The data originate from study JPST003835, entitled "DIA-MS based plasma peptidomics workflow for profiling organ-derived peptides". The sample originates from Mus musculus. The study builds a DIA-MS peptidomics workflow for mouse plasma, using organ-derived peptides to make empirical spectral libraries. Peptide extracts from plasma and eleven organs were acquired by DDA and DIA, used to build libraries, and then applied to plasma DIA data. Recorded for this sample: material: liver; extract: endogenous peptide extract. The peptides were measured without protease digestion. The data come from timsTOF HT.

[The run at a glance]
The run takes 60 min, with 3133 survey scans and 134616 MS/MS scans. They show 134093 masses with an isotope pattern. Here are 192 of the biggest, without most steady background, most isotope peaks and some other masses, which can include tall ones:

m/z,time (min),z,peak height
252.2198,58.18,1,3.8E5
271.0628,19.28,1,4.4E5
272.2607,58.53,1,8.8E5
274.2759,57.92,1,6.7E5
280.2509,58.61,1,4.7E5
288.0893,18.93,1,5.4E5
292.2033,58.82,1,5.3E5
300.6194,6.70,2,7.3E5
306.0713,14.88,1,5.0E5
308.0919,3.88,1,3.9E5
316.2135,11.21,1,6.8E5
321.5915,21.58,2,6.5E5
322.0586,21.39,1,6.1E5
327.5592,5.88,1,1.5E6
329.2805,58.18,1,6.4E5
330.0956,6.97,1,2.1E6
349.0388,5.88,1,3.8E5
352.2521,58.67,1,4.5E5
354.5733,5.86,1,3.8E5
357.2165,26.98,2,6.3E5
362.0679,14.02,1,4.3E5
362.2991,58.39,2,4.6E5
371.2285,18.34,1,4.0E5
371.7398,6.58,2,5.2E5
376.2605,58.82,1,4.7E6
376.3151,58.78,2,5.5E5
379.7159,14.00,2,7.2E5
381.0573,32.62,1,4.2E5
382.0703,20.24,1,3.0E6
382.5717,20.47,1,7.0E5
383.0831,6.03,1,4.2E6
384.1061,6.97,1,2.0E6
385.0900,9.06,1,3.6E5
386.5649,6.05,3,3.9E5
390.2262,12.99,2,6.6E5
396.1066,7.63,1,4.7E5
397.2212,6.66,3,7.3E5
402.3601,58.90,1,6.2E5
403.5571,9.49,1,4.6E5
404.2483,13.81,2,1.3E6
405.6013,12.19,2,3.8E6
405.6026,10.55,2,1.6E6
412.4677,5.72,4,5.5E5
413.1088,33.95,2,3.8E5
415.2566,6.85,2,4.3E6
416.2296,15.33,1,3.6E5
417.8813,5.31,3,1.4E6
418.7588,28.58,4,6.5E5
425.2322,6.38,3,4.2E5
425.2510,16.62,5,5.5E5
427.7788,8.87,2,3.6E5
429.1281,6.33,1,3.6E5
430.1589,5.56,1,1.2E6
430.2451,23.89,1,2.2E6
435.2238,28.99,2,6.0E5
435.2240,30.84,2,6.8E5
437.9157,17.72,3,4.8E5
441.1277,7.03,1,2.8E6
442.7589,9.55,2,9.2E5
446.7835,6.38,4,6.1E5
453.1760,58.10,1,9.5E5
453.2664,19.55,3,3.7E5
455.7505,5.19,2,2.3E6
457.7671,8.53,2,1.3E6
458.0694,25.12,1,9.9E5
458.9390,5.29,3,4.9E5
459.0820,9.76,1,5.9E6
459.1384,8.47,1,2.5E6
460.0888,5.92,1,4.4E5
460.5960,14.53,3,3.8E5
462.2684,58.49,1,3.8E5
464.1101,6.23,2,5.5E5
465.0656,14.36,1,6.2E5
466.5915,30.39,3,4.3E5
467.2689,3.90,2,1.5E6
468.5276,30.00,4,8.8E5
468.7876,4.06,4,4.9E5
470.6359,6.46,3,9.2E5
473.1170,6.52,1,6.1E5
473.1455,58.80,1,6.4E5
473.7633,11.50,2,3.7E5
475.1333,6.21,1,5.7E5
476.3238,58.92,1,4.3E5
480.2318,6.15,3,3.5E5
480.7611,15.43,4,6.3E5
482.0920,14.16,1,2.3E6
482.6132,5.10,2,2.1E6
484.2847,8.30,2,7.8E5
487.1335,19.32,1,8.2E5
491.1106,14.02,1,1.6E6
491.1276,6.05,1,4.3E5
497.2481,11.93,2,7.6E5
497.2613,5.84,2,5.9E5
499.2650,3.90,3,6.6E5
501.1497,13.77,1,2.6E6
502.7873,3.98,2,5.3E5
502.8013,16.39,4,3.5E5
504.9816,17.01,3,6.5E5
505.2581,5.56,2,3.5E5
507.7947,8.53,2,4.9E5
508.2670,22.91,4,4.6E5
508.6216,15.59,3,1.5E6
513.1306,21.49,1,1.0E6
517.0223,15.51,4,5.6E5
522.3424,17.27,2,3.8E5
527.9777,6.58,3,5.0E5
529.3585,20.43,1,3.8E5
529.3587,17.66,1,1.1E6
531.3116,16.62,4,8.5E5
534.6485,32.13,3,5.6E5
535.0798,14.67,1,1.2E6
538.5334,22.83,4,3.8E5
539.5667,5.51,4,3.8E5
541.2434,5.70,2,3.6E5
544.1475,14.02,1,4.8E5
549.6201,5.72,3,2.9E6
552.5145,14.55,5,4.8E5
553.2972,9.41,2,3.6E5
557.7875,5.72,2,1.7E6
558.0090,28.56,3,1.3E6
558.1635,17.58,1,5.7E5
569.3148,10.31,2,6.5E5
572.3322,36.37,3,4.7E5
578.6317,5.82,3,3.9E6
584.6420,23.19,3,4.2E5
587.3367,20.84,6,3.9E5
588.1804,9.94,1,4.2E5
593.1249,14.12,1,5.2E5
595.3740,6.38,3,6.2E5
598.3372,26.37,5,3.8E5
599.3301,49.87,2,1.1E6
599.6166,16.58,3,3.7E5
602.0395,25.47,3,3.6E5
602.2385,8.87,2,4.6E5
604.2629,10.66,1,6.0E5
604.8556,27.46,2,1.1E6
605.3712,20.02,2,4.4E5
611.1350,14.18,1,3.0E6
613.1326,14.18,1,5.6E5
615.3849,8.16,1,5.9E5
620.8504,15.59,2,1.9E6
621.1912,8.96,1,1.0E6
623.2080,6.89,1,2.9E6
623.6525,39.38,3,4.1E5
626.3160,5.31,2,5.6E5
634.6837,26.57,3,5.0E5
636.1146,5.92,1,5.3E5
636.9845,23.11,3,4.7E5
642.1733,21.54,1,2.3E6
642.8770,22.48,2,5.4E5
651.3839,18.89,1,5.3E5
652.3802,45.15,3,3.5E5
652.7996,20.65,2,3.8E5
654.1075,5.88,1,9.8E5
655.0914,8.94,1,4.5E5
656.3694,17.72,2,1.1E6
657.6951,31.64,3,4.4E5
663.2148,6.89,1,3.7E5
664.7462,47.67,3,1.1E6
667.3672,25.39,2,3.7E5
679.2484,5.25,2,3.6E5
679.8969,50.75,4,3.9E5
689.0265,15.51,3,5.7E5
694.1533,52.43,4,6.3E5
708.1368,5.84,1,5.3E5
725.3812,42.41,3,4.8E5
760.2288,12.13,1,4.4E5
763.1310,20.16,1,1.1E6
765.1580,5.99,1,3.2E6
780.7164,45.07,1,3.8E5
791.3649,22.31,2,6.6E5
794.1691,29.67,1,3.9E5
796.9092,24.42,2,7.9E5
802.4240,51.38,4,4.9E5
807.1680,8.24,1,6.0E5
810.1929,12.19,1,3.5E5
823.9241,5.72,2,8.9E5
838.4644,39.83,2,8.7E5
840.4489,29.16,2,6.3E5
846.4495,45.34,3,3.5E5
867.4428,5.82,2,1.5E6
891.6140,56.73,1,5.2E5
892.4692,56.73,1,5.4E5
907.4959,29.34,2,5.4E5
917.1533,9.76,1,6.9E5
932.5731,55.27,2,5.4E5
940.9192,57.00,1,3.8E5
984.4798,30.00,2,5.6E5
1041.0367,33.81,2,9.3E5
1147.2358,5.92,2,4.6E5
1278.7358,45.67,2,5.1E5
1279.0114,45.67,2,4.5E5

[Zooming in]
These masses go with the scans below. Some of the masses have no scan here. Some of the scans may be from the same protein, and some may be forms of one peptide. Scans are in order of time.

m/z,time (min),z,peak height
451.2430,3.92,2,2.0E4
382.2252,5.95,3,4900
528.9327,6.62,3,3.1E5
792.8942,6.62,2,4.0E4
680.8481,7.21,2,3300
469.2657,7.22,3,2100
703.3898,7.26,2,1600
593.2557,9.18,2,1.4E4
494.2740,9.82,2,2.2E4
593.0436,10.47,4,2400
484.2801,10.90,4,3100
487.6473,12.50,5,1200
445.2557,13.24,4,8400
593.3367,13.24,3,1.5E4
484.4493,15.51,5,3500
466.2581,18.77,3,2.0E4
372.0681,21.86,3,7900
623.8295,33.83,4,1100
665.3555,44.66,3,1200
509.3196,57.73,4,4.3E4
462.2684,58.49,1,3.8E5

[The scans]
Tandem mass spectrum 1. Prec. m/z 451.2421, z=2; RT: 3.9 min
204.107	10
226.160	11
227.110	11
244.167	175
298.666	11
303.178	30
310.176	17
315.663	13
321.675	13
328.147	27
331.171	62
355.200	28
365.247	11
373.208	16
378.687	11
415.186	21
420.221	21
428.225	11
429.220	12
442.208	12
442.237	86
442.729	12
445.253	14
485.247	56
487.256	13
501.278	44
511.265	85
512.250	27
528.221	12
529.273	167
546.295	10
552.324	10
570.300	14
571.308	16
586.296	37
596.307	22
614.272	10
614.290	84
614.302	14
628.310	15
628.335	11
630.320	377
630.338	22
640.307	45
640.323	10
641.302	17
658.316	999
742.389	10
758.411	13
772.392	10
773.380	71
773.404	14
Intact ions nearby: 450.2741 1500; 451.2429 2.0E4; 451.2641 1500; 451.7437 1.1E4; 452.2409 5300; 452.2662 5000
Best candidate: SRSPTEPK
Reliability: firm
Protein: Homogentisate 1,2-dioxygenase (Hgd, O09173)
Marked peaks: {"244.17": "y2", "373.21": "y3", "571.31": "y5", "331.17": "b3", "428.23": "b4", "529.27": "b5", "658.32": "b6", "355.20": "y3-H2O", "640.32": "y6-H2O", "227.11": "b2-NH3", "511.27": "b5-H2O", "512.25": "b5-NH3", "640.31": "b6-H2O", "303.18": "a3", "501.28": "a5", "630.32": "a6", "442.24": "parent-H2O++", "442.73": "parent-NH3++", "328.15": "PTE internal"}

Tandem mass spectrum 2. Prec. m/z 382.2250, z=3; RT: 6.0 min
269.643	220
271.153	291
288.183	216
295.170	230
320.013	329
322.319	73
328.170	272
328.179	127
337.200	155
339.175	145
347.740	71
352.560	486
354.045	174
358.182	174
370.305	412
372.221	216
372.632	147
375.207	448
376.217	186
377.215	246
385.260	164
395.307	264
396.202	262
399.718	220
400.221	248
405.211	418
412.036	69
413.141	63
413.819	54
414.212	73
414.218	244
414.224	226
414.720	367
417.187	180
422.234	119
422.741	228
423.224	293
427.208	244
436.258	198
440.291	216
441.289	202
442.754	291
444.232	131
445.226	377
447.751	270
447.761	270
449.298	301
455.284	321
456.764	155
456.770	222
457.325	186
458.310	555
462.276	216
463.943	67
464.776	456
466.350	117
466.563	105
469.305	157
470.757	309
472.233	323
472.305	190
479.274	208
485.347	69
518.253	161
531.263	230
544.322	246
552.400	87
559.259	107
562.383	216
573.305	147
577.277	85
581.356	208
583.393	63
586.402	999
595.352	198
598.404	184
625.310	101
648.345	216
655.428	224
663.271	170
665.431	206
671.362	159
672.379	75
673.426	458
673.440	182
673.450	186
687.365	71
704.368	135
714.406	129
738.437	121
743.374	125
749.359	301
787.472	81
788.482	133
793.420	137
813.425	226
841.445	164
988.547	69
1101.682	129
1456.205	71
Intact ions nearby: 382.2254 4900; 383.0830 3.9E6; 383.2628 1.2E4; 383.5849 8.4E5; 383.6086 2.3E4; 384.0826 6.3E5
Best candidate: RNSNSKRLLG
Reliability: firm
Protein: Cold shock domain-containing protein E1 (Csde1, Q91W50)
Marked peaks: {"458.31": "y4", "586.40": "y5", "673.44": "y6", "787.47": "y7", "988.55": "y9", "271.15": "b2", "358.18": "b3", "472.23": "b4", "559.26": "b5", "687.37": "b6", "422.23": "b7++", "441.29": "y4-NH3", "655.43": "y6-H2O", "444.23": "a4", "531.26": "a5", "376.22": "parent-H2O+++"}

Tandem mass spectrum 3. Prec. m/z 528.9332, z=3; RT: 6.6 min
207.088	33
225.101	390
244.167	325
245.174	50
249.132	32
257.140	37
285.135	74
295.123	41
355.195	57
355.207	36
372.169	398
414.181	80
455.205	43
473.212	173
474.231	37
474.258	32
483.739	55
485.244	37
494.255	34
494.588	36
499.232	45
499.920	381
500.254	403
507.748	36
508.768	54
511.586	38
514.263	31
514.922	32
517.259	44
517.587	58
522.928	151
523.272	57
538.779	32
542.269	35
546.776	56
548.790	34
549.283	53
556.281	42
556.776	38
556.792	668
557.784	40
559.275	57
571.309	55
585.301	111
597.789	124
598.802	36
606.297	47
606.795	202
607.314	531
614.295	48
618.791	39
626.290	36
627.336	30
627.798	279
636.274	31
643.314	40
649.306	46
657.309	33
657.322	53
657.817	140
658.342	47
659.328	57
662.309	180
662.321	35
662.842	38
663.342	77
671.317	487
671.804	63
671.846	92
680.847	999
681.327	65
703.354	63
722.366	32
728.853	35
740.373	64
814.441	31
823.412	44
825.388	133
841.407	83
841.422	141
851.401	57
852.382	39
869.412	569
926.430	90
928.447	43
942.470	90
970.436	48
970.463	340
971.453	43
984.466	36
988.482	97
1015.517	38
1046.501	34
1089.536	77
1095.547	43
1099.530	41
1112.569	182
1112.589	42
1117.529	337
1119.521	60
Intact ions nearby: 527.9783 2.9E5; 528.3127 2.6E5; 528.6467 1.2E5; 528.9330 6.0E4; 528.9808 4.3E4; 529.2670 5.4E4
Best candidate: SHFTPNSRSPTEPK
Reliability: firm
Protein: Homogentisate 1,2-dioxygenase (Hgd, O09173)
Marked peaks: {"244.17": "y2", "474.26": "y4", "571.31": "y5", "658.34": "y6", "814.44": "y7", "1015.52": "y9", "1112.57": "y10", "556.79": "y10++", "607.31": "y11++", "680.85": "y12++", "499.92": "y13+++", "225.10": "b2", "372.17": "b3", "473.21": "b4", "507.75": "b9++", "606.80": "b11++", "671.32": "b12++", "355.20": "y3-H2O", "1095.55": "y10-NH3", "598.80": "y11-NH3++", "671.85": "y12-H2O++", "740.37": "y13-H2O++", "207.09": "b2-H2O", "455.21": "b4-H2O", "499.23": "b9-NH3++", "597.79": "b11-H2O++", "662.31": "b12-H2O++", "522.93": "parent-H2O+++", "257.14": "HF-CO internal", "285.14": "HF internal", "542.27": "PNSRS internal", "500.25": "y13+++ isotope"}

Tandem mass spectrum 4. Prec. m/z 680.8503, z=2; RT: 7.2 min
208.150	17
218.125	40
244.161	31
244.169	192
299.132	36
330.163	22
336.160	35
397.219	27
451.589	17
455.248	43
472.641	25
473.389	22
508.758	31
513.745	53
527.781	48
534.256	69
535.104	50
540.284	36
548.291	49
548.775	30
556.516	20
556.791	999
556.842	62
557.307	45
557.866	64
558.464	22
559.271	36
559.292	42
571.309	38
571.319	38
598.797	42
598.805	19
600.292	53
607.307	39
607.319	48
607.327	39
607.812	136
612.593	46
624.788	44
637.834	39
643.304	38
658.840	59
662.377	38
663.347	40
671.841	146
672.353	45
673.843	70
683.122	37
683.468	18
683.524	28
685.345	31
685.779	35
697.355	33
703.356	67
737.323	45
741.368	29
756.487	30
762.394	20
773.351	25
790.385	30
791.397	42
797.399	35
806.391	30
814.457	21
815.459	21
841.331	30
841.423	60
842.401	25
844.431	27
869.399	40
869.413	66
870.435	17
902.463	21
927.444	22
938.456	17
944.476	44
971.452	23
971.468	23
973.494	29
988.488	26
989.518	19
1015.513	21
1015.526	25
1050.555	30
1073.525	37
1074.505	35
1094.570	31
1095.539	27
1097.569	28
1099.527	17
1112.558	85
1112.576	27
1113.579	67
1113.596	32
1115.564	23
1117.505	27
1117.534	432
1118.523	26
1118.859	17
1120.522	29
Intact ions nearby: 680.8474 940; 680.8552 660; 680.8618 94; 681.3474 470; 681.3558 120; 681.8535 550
Relative to scan 3, this peptide measures about 224.09 Da lighter. Recurring here: that scan's y2, y5, y7, y9, y10, y10++ and y11++. Shifted by that mass, divided by the ion's charge: that scan's b12++ to 559.27 (b10++ here).
Best candidate: FTPNSRSPTEPK
Reliability: firm
Protein: Homogentisate 1,2-dioxygenase (Hgd, O09173)
Marked peaks: {"244.17": "y2", "571.31": "y5", "814.46": "y7", "1015.51": "y9", "1112.58": "y10", "556.79": "y10++", "607.31": "y11++", "703.36": "b6", "790.39": "b7", "988.49": "b9", "1117.53": "b10", "559.27": "b10++", "1094.57": "y10-H2O", "1095.54": "y10-NH3", "685.35": "b6-H2O", "773.35": "b7-NH3", "971.45": "b9-NH3", "1099.53": "b10-H2O", "598.80": "b11-H2O++", "762.39": "a7", "671.84": "parent-H2O++", "815.46": "y7 isotope"}

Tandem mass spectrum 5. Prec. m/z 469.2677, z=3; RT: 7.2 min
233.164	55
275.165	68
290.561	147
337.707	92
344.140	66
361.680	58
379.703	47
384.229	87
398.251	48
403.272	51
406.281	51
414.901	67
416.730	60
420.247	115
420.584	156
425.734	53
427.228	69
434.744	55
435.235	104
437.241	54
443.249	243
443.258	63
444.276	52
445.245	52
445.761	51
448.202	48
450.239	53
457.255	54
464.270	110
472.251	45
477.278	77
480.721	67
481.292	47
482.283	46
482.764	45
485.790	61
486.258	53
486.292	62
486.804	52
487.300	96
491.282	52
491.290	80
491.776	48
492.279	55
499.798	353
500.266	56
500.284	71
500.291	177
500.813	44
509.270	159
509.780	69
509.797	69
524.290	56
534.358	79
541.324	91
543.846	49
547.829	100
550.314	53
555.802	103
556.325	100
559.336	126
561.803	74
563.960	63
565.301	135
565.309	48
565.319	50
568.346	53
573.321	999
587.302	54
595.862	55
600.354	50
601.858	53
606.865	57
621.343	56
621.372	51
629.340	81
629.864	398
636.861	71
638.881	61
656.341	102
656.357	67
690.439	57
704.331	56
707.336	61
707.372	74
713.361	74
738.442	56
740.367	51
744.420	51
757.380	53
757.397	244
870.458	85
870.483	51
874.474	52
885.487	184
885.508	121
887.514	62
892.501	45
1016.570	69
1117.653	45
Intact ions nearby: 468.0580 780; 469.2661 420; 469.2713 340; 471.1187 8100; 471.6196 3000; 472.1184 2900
Best candidate: FIKQQRDTKLE
Reliability: good
Protein: Glucose-6-phosphate isomerase (Gpi, P06745)
Marked peaks: {"445.25": "y7++", "509.27": "b8++", "573.32": "b9++", "629.86": "b10++", "587.30": "y5-H2O", "500.28": "b4-NH3", "450.24": "b7-NH3++", "500.27": "b8-H2O++", "621.34": "b10-NH3++", "233.16": "a2", "541.32": "KQQR internal"}

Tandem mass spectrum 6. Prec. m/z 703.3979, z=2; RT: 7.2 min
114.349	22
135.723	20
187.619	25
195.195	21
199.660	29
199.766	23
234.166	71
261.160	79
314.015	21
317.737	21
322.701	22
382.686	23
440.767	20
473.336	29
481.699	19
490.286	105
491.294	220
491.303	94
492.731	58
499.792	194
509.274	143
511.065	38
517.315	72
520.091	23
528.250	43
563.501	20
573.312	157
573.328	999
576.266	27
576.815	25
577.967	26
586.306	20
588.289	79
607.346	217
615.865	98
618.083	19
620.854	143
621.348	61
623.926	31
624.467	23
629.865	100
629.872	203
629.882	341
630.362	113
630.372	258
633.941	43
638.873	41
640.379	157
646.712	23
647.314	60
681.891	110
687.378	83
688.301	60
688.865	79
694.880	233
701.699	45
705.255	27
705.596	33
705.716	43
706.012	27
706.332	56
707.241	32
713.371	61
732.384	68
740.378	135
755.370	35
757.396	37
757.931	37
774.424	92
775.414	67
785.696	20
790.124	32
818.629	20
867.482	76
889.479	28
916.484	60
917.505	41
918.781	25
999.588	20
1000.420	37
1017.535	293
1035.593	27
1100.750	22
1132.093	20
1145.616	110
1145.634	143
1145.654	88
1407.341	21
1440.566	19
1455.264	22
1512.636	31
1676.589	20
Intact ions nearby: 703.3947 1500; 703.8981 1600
The same neutral mass as scan 5, in a different charge state and at about the same time. The peaks in common include that scan's b8++, b9++ and b10++.
Best candidate: FIKQQRDTKLE
Reliability: firm
Protein: Glucose-6-phosphate isomerase (Gpi, P06745)
Marked peaks: {"490.29": "y4", "889.48": "y7", "573.31": "y9++", "261.16": "b2", "517.32": "b4", "916.48": "b7", "1017.54": "b8", "509.27": "b8++", "1145.63": "b9", "573.33": "b9++", "629.87": "b10++", "588.29": "y5-NH3", "620.85": "b10-H2O++", "621.35": "b10-NH3++", "694.88": "parent-NH3++", "528.25": "QQRD internal", "630.36": "b10++ isotope"}

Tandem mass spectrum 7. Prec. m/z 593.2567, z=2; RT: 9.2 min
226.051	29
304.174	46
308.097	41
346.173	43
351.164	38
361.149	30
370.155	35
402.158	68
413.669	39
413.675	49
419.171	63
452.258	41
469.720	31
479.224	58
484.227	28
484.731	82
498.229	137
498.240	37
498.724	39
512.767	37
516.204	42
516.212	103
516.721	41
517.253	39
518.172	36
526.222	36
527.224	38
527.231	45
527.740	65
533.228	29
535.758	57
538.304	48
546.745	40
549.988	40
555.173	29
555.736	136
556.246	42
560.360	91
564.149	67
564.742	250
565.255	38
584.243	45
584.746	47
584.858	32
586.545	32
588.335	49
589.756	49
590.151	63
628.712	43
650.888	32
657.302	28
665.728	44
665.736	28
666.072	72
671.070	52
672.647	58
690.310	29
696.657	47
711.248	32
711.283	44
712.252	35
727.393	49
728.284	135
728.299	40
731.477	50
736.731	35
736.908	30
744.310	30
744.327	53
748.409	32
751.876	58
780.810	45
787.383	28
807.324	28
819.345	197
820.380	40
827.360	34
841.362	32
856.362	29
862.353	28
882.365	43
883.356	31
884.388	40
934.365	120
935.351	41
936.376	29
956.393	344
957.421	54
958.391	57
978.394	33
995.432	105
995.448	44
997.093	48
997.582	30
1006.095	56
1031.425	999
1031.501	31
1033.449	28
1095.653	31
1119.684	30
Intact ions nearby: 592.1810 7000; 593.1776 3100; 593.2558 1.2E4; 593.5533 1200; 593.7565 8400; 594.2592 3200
Best candidate: GPPDERDDLDG
Reliability: firm
Protein: Putative ribosome-binding factor A, mitochondrial (Rbfa, Q6P3B9)
Marked peaks: {"419.17": "y4", "690.31": "y6", "819.35": "y7", "934.37": "y8", "1031.43": "y9", "516.21": "y9++", "564.74": "y10++", "882.37": "b8", "995.45": "b9", "498.23": "b9++", "555.74": "b10++", "516.20": "y5-H2O", "584.24": "parent-H2O++", "584.75": "parent-NH3++", "728.28": "PDERDD internal"}

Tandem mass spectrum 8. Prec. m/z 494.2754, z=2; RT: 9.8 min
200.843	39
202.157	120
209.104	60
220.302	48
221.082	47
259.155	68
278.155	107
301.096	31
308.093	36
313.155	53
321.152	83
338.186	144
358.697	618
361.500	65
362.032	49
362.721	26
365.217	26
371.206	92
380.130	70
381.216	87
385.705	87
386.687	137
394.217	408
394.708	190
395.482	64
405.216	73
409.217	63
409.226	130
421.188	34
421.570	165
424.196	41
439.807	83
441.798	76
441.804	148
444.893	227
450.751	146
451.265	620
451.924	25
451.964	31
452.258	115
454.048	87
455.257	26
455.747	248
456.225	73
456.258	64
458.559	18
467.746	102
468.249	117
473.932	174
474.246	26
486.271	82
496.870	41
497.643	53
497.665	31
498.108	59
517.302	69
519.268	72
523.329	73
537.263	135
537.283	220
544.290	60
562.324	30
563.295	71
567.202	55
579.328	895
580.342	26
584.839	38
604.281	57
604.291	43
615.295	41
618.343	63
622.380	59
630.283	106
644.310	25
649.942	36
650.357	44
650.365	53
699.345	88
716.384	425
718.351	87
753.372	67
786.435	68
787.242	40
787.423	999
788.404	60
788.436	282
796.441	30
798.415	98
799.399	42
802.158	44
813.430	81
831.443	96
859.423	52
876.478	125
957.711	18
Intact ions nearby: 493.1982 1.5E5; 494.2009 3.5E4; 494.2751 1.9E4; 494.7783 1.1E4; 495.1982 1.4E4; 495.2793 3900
Best candidate: SLAHQIYR
Reliability: firm
Protein: 3-hydroxyisobutyrate dehydrogenase, mitochondrial (Hibadh, Q99L13)
Marked peaks: {"338.19": "y2", "451.27": "y3", "579.33": "y4", "716.38": "y5", "358.70": "y5++", "787.42": "y6", "394.22": "y6++", "450.75": "y7++", "409.22": "b4", "537.28": "b5", "650.37": "b6", "813.43": "b7", "321.15": "y2-NH3", "385.71": "y6-NH3++", "519.27": "b5-H2O", "209.10": "AH internal", "405.22": "QIY internal"}

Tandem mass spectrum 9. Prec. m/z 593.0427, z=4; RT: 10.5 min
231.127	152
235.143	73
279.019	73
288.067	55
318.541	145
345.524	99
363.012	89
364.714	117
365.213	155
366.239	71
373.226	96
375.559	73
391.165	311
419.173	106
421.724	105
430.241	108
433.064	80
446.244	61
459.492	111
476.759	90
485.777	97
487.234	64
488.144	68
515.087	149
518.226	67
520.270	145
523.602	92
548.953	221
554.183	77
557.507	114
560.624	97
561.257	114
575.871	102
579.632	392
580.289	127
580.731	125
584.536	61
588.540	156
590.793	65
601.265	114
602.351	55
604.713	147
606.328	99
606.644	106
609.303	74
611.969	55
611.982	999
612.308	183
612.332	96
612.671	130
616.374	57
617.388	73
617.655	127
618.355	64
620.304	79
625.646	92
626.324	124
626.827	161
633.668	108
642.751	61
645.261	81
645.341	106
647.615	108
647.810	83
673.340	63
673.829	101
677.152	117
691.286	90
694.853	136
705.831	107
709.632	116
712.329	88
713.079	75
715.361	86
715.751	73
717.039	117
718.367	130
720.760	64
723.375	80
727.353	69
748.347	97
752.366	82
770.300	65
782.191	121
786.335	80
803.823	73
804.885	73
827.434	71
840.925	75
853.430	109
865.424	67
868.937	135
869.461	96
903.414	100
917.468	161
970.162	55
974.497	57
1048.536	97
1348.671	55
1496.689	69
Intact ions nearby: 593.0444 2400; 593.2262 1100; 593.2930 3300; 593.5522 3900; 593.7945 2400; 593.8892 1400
Best candidate: ESGYVPGYKHAGTYDQKVQGGK
Reliability: good
Protein: Tubulin polymerization-promoting protein (Tppp, Q7TQD2)
Marked peaks: {"616.37": "y6", "430.24": "y8++", "626.32": "y12++", "694.85": "y13++", "560.62": "y15+++", "868.94": "y16++", "579.63": "y16+++", "917.47": "y17++", "611.98": "y17+++", "1048.54": "y19++", "718.37": "y20+++", "421.72": "y8-NH3++", "518.23": "b5-H2O", "588.54": "parent-H2O++++", "446.24": "PGYK internal", "626.83": "y12++ isotope"}

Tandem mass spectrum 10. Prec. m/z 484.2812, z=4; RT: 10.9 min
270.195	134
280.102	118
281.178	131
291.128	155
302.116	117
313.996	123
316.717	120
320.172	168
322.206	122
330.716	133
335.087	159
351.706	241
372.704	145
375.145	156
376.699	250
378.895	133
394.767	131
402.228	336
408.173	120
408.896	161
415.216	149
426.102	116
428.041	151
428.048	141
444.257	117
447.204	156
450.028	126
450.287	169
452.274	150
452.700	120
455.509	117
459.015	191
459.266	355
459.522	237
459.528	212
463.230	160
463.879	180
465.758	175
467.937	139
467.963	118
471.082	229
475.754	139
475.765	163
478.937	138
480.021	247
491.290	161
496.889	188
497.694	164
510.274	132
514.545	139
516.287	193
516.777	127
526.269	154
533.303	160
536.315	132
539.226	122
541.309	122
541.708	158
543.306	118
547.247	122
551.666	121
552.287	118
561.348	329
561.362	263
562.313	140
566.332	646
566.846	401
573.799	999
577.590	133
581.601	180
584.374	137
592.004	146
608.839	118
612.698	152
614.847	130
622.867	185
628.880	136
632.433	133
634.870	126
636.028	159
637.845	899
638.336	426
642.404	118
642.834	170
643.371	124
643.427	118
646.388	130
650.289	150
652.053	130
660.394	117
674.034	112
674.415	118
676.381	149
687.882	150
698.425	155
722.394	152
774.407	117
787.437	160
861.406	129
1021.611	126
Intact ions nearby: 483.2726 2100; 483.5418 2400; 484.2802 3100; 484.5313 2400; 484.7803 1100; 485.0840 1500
Best candidate: RIYKVKDLDNRGLSRT
Reliability: good
Protein: Dolichyl-diphosphooligosaccharide--protein glycosyltransferase subunit STT3A (Stt3a, P46978)
Marked peaks: {"533.30": "y5", "402.23": "y7++", "516.29": "y9++", "573.80": "y10++", "637.85": "y11++", "270.20": "b2", "561.35": "b4", "281.18": "b4++", "330.72": "b5++", "394.77": "b6++", "452.27": "b7++", "566.33": "b9++", "467.94": "b11+++", "642.40": "b5-H2O", "322.21": "b5-NH3++", "614.85": "b10-NH3++", "480.02": "parent-NH3++++"}

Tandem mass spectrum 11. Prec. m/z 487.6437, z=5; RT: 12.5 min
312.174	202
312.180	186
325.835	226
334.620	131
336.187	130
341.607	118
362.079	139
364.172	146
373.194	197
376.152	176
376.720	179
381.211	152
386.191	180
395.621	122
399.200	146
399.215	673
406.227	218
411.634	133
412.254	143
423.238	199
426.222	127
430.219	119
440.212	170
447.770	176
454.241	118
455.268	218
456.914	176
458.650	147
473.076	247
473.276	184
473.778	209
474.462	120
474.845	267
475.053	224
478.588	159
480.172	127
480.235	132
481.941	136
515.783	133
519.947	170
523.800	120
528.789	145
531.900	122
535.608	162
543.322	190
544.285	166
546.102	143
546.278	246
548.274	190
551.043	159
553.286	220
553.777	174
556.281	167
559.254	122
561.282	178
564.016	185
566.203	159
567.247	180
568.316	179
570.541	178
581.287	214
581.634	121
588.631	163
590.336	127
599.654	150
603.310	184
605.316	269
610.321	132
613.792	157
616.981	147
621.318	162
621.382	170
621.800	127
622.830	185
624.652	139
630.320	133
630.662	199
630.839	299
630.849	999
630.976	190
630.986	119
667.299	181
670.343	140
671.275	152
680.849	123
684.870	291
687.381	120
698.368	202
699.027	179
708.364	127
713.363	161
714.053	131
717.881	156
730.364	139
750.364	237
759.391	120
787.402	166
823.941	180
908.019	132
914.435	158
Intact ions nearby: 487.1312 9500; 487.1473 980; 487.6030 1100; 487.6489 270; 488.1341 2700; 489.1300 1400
Best candidate: GPSRM(+15.99)KPFKYNHPQGFFSHR
Reliability: good
Protein: THO complex subunit 5 homolog (Thoc5, Q8BKT7)
Marked peaks: {"312.18": "y2", "399.22": "y3", "546.28": "y4", "750.36": "y6", "325.84": "y8+++", "613.79": "y10++", "630.66": "y15+++", "730.36": "b12++", "581.29": "b15+++", "630.32": "b16+++", "474.85": "parent-CH4SO^5"}

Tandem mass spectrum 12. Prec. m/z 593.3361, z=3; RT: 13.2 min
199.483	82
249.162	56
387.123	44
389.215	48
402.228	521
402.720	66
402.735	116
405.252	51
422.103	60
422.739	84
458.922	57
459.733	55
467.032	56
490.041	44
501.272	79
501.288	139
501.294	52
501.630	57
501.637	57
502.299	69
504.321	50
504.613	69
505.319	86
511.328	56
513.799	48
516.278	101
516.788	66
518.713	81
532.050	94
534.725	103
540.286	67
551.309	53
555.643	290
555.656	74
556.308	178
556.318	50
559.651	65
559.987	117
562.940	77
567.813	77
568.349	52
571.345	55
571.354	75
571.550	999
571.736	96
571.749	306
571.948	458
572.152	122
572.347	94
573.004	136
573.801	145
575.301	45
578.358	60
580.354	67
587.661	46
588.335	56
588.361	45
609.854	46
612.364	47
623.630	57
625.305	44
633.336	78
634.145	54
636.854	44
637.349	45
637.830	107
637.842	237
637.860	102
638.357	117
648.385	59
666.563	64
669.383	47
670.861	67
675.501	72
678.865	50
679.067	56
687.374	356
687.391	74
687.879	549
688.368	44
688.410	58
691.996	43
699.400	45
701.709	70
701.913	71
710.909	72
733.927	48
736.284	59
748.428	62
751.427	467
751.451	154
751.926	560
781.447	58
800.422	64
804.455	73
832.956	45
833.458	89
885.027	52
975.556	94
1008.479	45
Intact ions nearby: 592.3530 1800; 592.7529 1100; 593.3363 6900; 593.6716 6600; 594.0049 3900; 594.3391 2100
Compared with scan 10, this peptide measures about 156.11 Da lighter. Shared peaks include that scan's y7++, y9++, y10++ and y11++.
Best candidate: IYKVKDLDNRGLSRT
Reliability: firm
Protein: Dolichyl-diphosphooligosaccharide--protein glycosyltransferase subunit STT3A (Stt3a, P46978)
Marked peaks: {"402.23": "y7++", "459.73": "y8++", "516.28": "y9++", "573.80": "y10++", "637.84": "y11++", "687.37": "y12++", "751.43": "y13++", "501.29": "y13+++", "832.96": "y14++", "555.64": "y14+++", "405.25": "b3", "504.32": "b4", "975.56": "b8", "751.93": "b13++", "678.87": "y12-NH3++", "699.40": "b12-H2O++", "249.16": "a2", "587.66": "parent-NH3+++", "687.88": "y12++ isotope", "833.46": "y14++ isotope"}

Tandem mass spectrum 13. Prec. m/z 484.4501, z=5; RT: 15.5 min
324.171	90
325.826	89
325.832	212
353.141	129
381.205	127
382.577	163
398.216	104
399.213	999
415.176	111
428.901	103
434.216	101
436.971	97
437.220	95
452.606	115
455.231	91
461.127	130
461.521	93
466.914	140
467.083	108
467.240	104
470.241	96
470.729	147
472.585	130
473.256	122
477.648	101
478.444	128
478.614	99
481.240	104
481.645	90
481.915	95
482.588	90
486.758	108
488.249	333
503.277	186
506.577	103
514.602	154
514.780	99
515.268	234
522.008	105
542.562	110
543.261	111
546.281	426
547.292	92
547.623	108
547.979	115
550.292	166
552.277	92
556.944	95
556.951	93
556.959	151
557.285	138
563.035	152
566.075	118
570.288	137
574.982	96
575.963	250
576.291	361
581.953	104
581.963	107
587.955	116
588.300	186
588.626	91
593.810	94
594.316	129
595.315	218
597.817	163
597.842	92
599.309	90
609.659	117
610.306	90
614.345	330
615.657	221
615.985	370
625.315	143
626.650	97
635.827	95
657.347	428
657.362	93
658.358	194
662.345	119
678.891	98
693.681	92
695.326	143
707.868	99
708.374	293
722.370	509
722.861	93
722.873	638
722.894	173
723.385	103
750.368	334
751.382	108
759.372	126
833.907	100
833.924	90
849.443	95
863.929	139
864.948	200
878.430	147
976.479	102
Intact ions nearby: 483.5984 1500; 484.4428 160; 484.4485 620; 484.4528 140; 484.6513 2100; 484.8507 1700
Relative to scan 11, this peptide measures about 15.97 Da lighter. The peaks in common include that scan's y3, y4, y6 and y8+++. Moved by the same mass, divided by the ion's charge: scan 11's b12++ to 722.37, b15+++ to 575.96.
Best candidate: GPSRMKPFKYNHPQGFFSHR
Reliability: firm
Protein: THO complex subunit 5 homolog (Thoc5, Q8BKT7)
Marked peaks: {"399.21": "y3", "546.28": "y4", "750.37": "y6", "878.43": "y7", "488.25": "y8++", "325.83": "y8+++", "695.33": "y11++", "759.37": "y12++", "506.58": "y12+++", "587.96": "y14+++", "398.22": "b4", "657.35": "b6", "722.37": "b12++", "481.92": "b12+++", "556.95": "b14+++", "575.96": "b15+++", "381.21": "y3-H2O", "588.30": "b10-NH3++", "415.18": "YNH internal", "503.28": "SRMK internal", "557.29": "b14+++ isotope", "722.87": "b12++ isotope"}

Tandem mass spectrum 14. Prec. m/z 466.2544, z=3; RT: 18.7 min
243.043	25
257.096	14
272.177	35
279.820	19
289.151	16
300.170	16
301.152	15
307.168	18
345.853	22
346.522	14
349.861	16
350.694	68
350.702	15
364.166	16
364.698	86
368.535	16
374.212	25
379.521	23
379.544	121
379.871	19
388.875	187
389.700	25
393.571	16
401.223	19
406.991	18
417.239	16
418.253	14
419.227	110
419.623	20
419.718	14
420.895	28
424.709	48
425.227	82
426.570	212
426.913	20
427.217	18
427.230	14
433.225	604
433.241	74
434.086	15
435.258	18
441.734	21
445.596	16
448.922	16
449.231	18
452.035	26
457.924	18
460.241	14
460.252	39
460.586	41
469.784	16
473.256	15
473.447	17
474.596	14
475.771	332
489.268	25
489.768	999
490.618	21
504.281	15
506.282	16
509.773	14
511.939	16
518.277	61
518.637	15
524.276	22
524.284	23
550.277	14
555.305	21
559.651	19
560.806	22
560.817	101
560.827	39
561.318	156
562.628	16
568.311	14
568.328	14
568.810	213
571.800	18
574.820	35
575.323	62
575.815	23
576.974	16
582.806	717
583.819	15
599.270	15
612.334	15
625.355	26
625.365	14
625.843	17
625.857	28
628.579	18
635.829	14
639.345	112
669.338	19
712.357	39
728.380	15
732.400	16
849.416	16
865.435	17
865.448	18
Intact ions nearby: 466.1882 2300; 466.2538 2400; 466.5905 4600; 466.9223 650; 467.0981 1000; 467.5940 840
Best candidate: RGRTGAEHLWLT
Reliability: firm
Protein: rRNA methyltransferase 2, mitochondrial (Mrm2, Q9CPY0)
Marked peaks: {"419.23": "y3", "300.17": "b6++", "728.38": "b7", "364.70": "b7++", "865.44": "b8", "433.23": "b8++", "489.77": "b9++", "582.81": "b10++", "639.35": "b11++", "401.22": "y3-H2O", "424.71": "b8-NH3++", "460.25": "parent-H2O+++", "460.59": "parent-NH3+++"}

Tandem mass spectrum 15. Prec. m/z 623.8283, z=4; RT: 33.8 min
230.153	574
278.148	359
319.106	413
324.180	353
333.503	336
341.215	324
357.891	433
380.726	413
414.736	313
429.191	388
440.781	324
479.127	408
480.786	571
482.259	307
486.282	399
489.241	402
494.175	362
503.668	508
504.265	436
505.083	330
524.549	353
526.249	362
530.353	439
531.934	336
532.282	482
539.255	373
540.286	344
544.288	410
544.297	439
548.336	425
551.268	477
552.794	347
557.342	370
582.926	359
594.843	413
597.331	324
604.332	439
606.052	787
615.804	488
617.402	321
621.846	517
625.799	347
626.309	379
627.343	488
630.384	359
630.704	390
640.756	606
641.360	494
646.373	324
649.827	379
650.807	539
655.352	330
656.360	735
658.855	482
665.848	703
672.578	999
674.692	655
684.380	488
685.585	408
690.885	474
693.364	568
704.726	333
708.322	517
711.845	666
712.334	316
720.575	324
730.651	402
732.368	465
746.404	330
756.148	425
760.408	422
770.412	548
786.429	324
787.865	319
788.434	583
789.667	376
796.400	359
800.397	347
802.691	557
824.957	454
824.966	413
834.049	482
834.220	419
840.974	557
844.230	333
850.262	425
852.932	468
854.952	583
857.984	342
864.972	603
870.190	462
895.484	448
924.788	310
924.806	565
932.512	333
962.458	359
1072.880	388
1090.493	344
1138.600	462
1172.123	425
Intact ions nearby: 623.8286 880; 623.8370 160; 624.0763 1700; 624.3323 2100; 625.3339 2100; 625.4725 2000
Best candidate: ASKTPVGFIGLGNM(+15.99)GNPMAKNLMK
Reliability: fair
Runners-up: ASKTPVGFIGLGNMGNPM(+15.99)AKNLMK (speculative)
Protein: 3-hydroxyisobutyrate dehydrogenase, mitochondrial (Hibadh, Q99L13)
Marked peaks (top candidate): {"278.15": "y2", "932.51": "y8", "625.80": "y11++", "796.40": "y15++", "852.93": "y16++", "641.36": "b7", "788.43": "b8", "621.85": "b13++", "787.87": "y15-NH3++", "770.41": "b8-H2O"}

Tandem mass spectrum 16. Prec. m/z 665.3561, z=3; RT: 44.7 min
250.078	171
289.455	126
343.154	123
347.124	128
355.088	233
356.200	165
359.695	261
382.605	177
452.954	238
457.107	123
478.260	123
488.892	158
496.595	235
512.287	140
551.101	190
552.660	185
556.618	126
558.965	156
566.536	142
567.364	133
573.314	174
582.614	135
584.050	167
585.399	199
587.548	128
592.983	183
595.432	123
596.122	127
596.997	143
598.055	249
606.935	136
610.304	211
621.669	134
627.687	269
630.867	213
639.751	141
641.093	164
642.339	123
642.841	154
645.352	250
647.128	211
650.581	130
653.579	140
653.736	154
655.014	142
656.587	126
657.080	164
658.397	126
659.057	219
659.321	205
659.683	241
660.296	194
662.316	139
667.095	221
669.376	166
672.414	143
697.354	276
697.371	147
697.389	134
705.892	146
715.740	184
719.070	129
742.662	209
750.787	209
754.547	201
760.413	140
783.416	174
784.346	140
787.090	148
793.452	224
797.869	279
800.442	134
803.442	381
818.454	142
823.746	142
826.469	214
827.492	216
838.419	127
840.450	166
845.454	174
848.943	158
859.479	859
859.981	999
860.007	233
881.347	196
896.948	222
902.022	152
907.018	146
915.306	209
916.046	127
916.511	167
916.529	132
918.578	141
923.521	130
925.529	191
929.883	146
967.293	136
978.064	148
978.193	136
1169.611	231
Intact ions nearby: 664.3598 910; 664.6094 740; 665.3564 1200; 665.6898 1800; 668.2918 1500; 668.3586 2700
Best candidate: (+42.01)-AALTRNPQFQKLLEWH
Reliability: good
Protein: Glucose-6-phosphate isomerase (Gpi, P06745)
Marked peaks: {"697.37": "y5", "848.94": "y13++", "669.38": "b6", "1169.61": "b10", "705.89": "b12++", "840.45": "y13-NH3++", "697.39": "b12-NH3++", "818.45": "b14-NH3++", "659.68": "parent-NH3+++"}

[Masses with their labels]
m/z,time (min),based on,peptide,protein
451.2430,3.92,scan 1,SRSPTEPK,Hgd
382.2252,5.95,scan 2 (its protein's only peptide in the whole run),RNSNSKRLLG,Csde1 (rests on one peptide)
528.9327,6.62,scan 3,SHFTPNSRSPTEPK,Hgd
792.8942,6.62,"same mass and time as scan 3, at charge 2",SHFTPNSRSPTEPK,Hgd
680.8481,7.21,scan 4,FTPNSRSPTEPK,Hgd
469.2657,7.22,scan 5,FIKQQRDTKLE,Gpi
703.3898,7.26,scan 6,FIKQQRDTKLE,Gpi
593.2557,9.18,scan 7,GPPDERDDLDG,Rbfa
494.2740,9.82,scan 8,SLAHQIYR,Hibadh
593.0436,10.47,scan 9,ESGYVPGYKHAGTYDQKVQGGK,Tppp
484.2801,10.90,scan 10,RIYKVKDLDNRGLSRT,Stt3a
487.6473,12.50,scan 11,GPSRM(+15.99)KPFKYNHPQGFFSHR,Thoc5
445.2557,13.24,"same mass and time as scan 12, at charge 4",IYKVKDLDNRGLSRT,Stt3a
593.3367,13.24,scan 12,IYKVKDLDNRGLSRT,Stt3a
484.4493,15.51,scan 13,GPSRMKPFKYNHPQGFFSHR,Thoc5
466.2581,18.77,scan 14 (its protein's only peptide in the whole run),RGRTGAEHLWLT,Mrm2 (rests on one peptide)
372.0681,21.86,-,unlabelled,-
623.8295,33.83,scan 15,ASKTPVGFIGLGNM(+15.99)GNPMAKNLMK (site uncertain),Hibadh
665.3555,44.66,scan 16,(+42.01)-AALTRNPQFQKLLEWH,Gpi
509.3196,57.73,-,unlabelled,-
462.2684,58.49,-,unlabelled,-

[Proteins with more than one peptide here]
- Scans 1, 3 and 4: 3 peptides of Homogentisate 1,2-dioxygenase (Hgd, O09173). These scans cover residues 432-445 of its 445 residues.
- Scans 5, 6 and 16: 2 peptides of Glucose-6-phosphate isomerase (Gpi, P06745). These scans cover residues 2-17 and 548-558 of its 558 residues.
- Scans 8 and 15: 2 peptides of 3-hydroxyisobutyrate dehydrogenase, mitochondrial (Hibadh, Q99L13). These scans cover residues 36-59 and 303-310 of its 335 residues.
- Scans 10 and 12: 2 peptides of Dolichyl-diphosphooligosaccharide--protein glycosyltransferase subunit STT3A (Stt3a, P46978). These scans cover residues 690-705 of its 705 residues.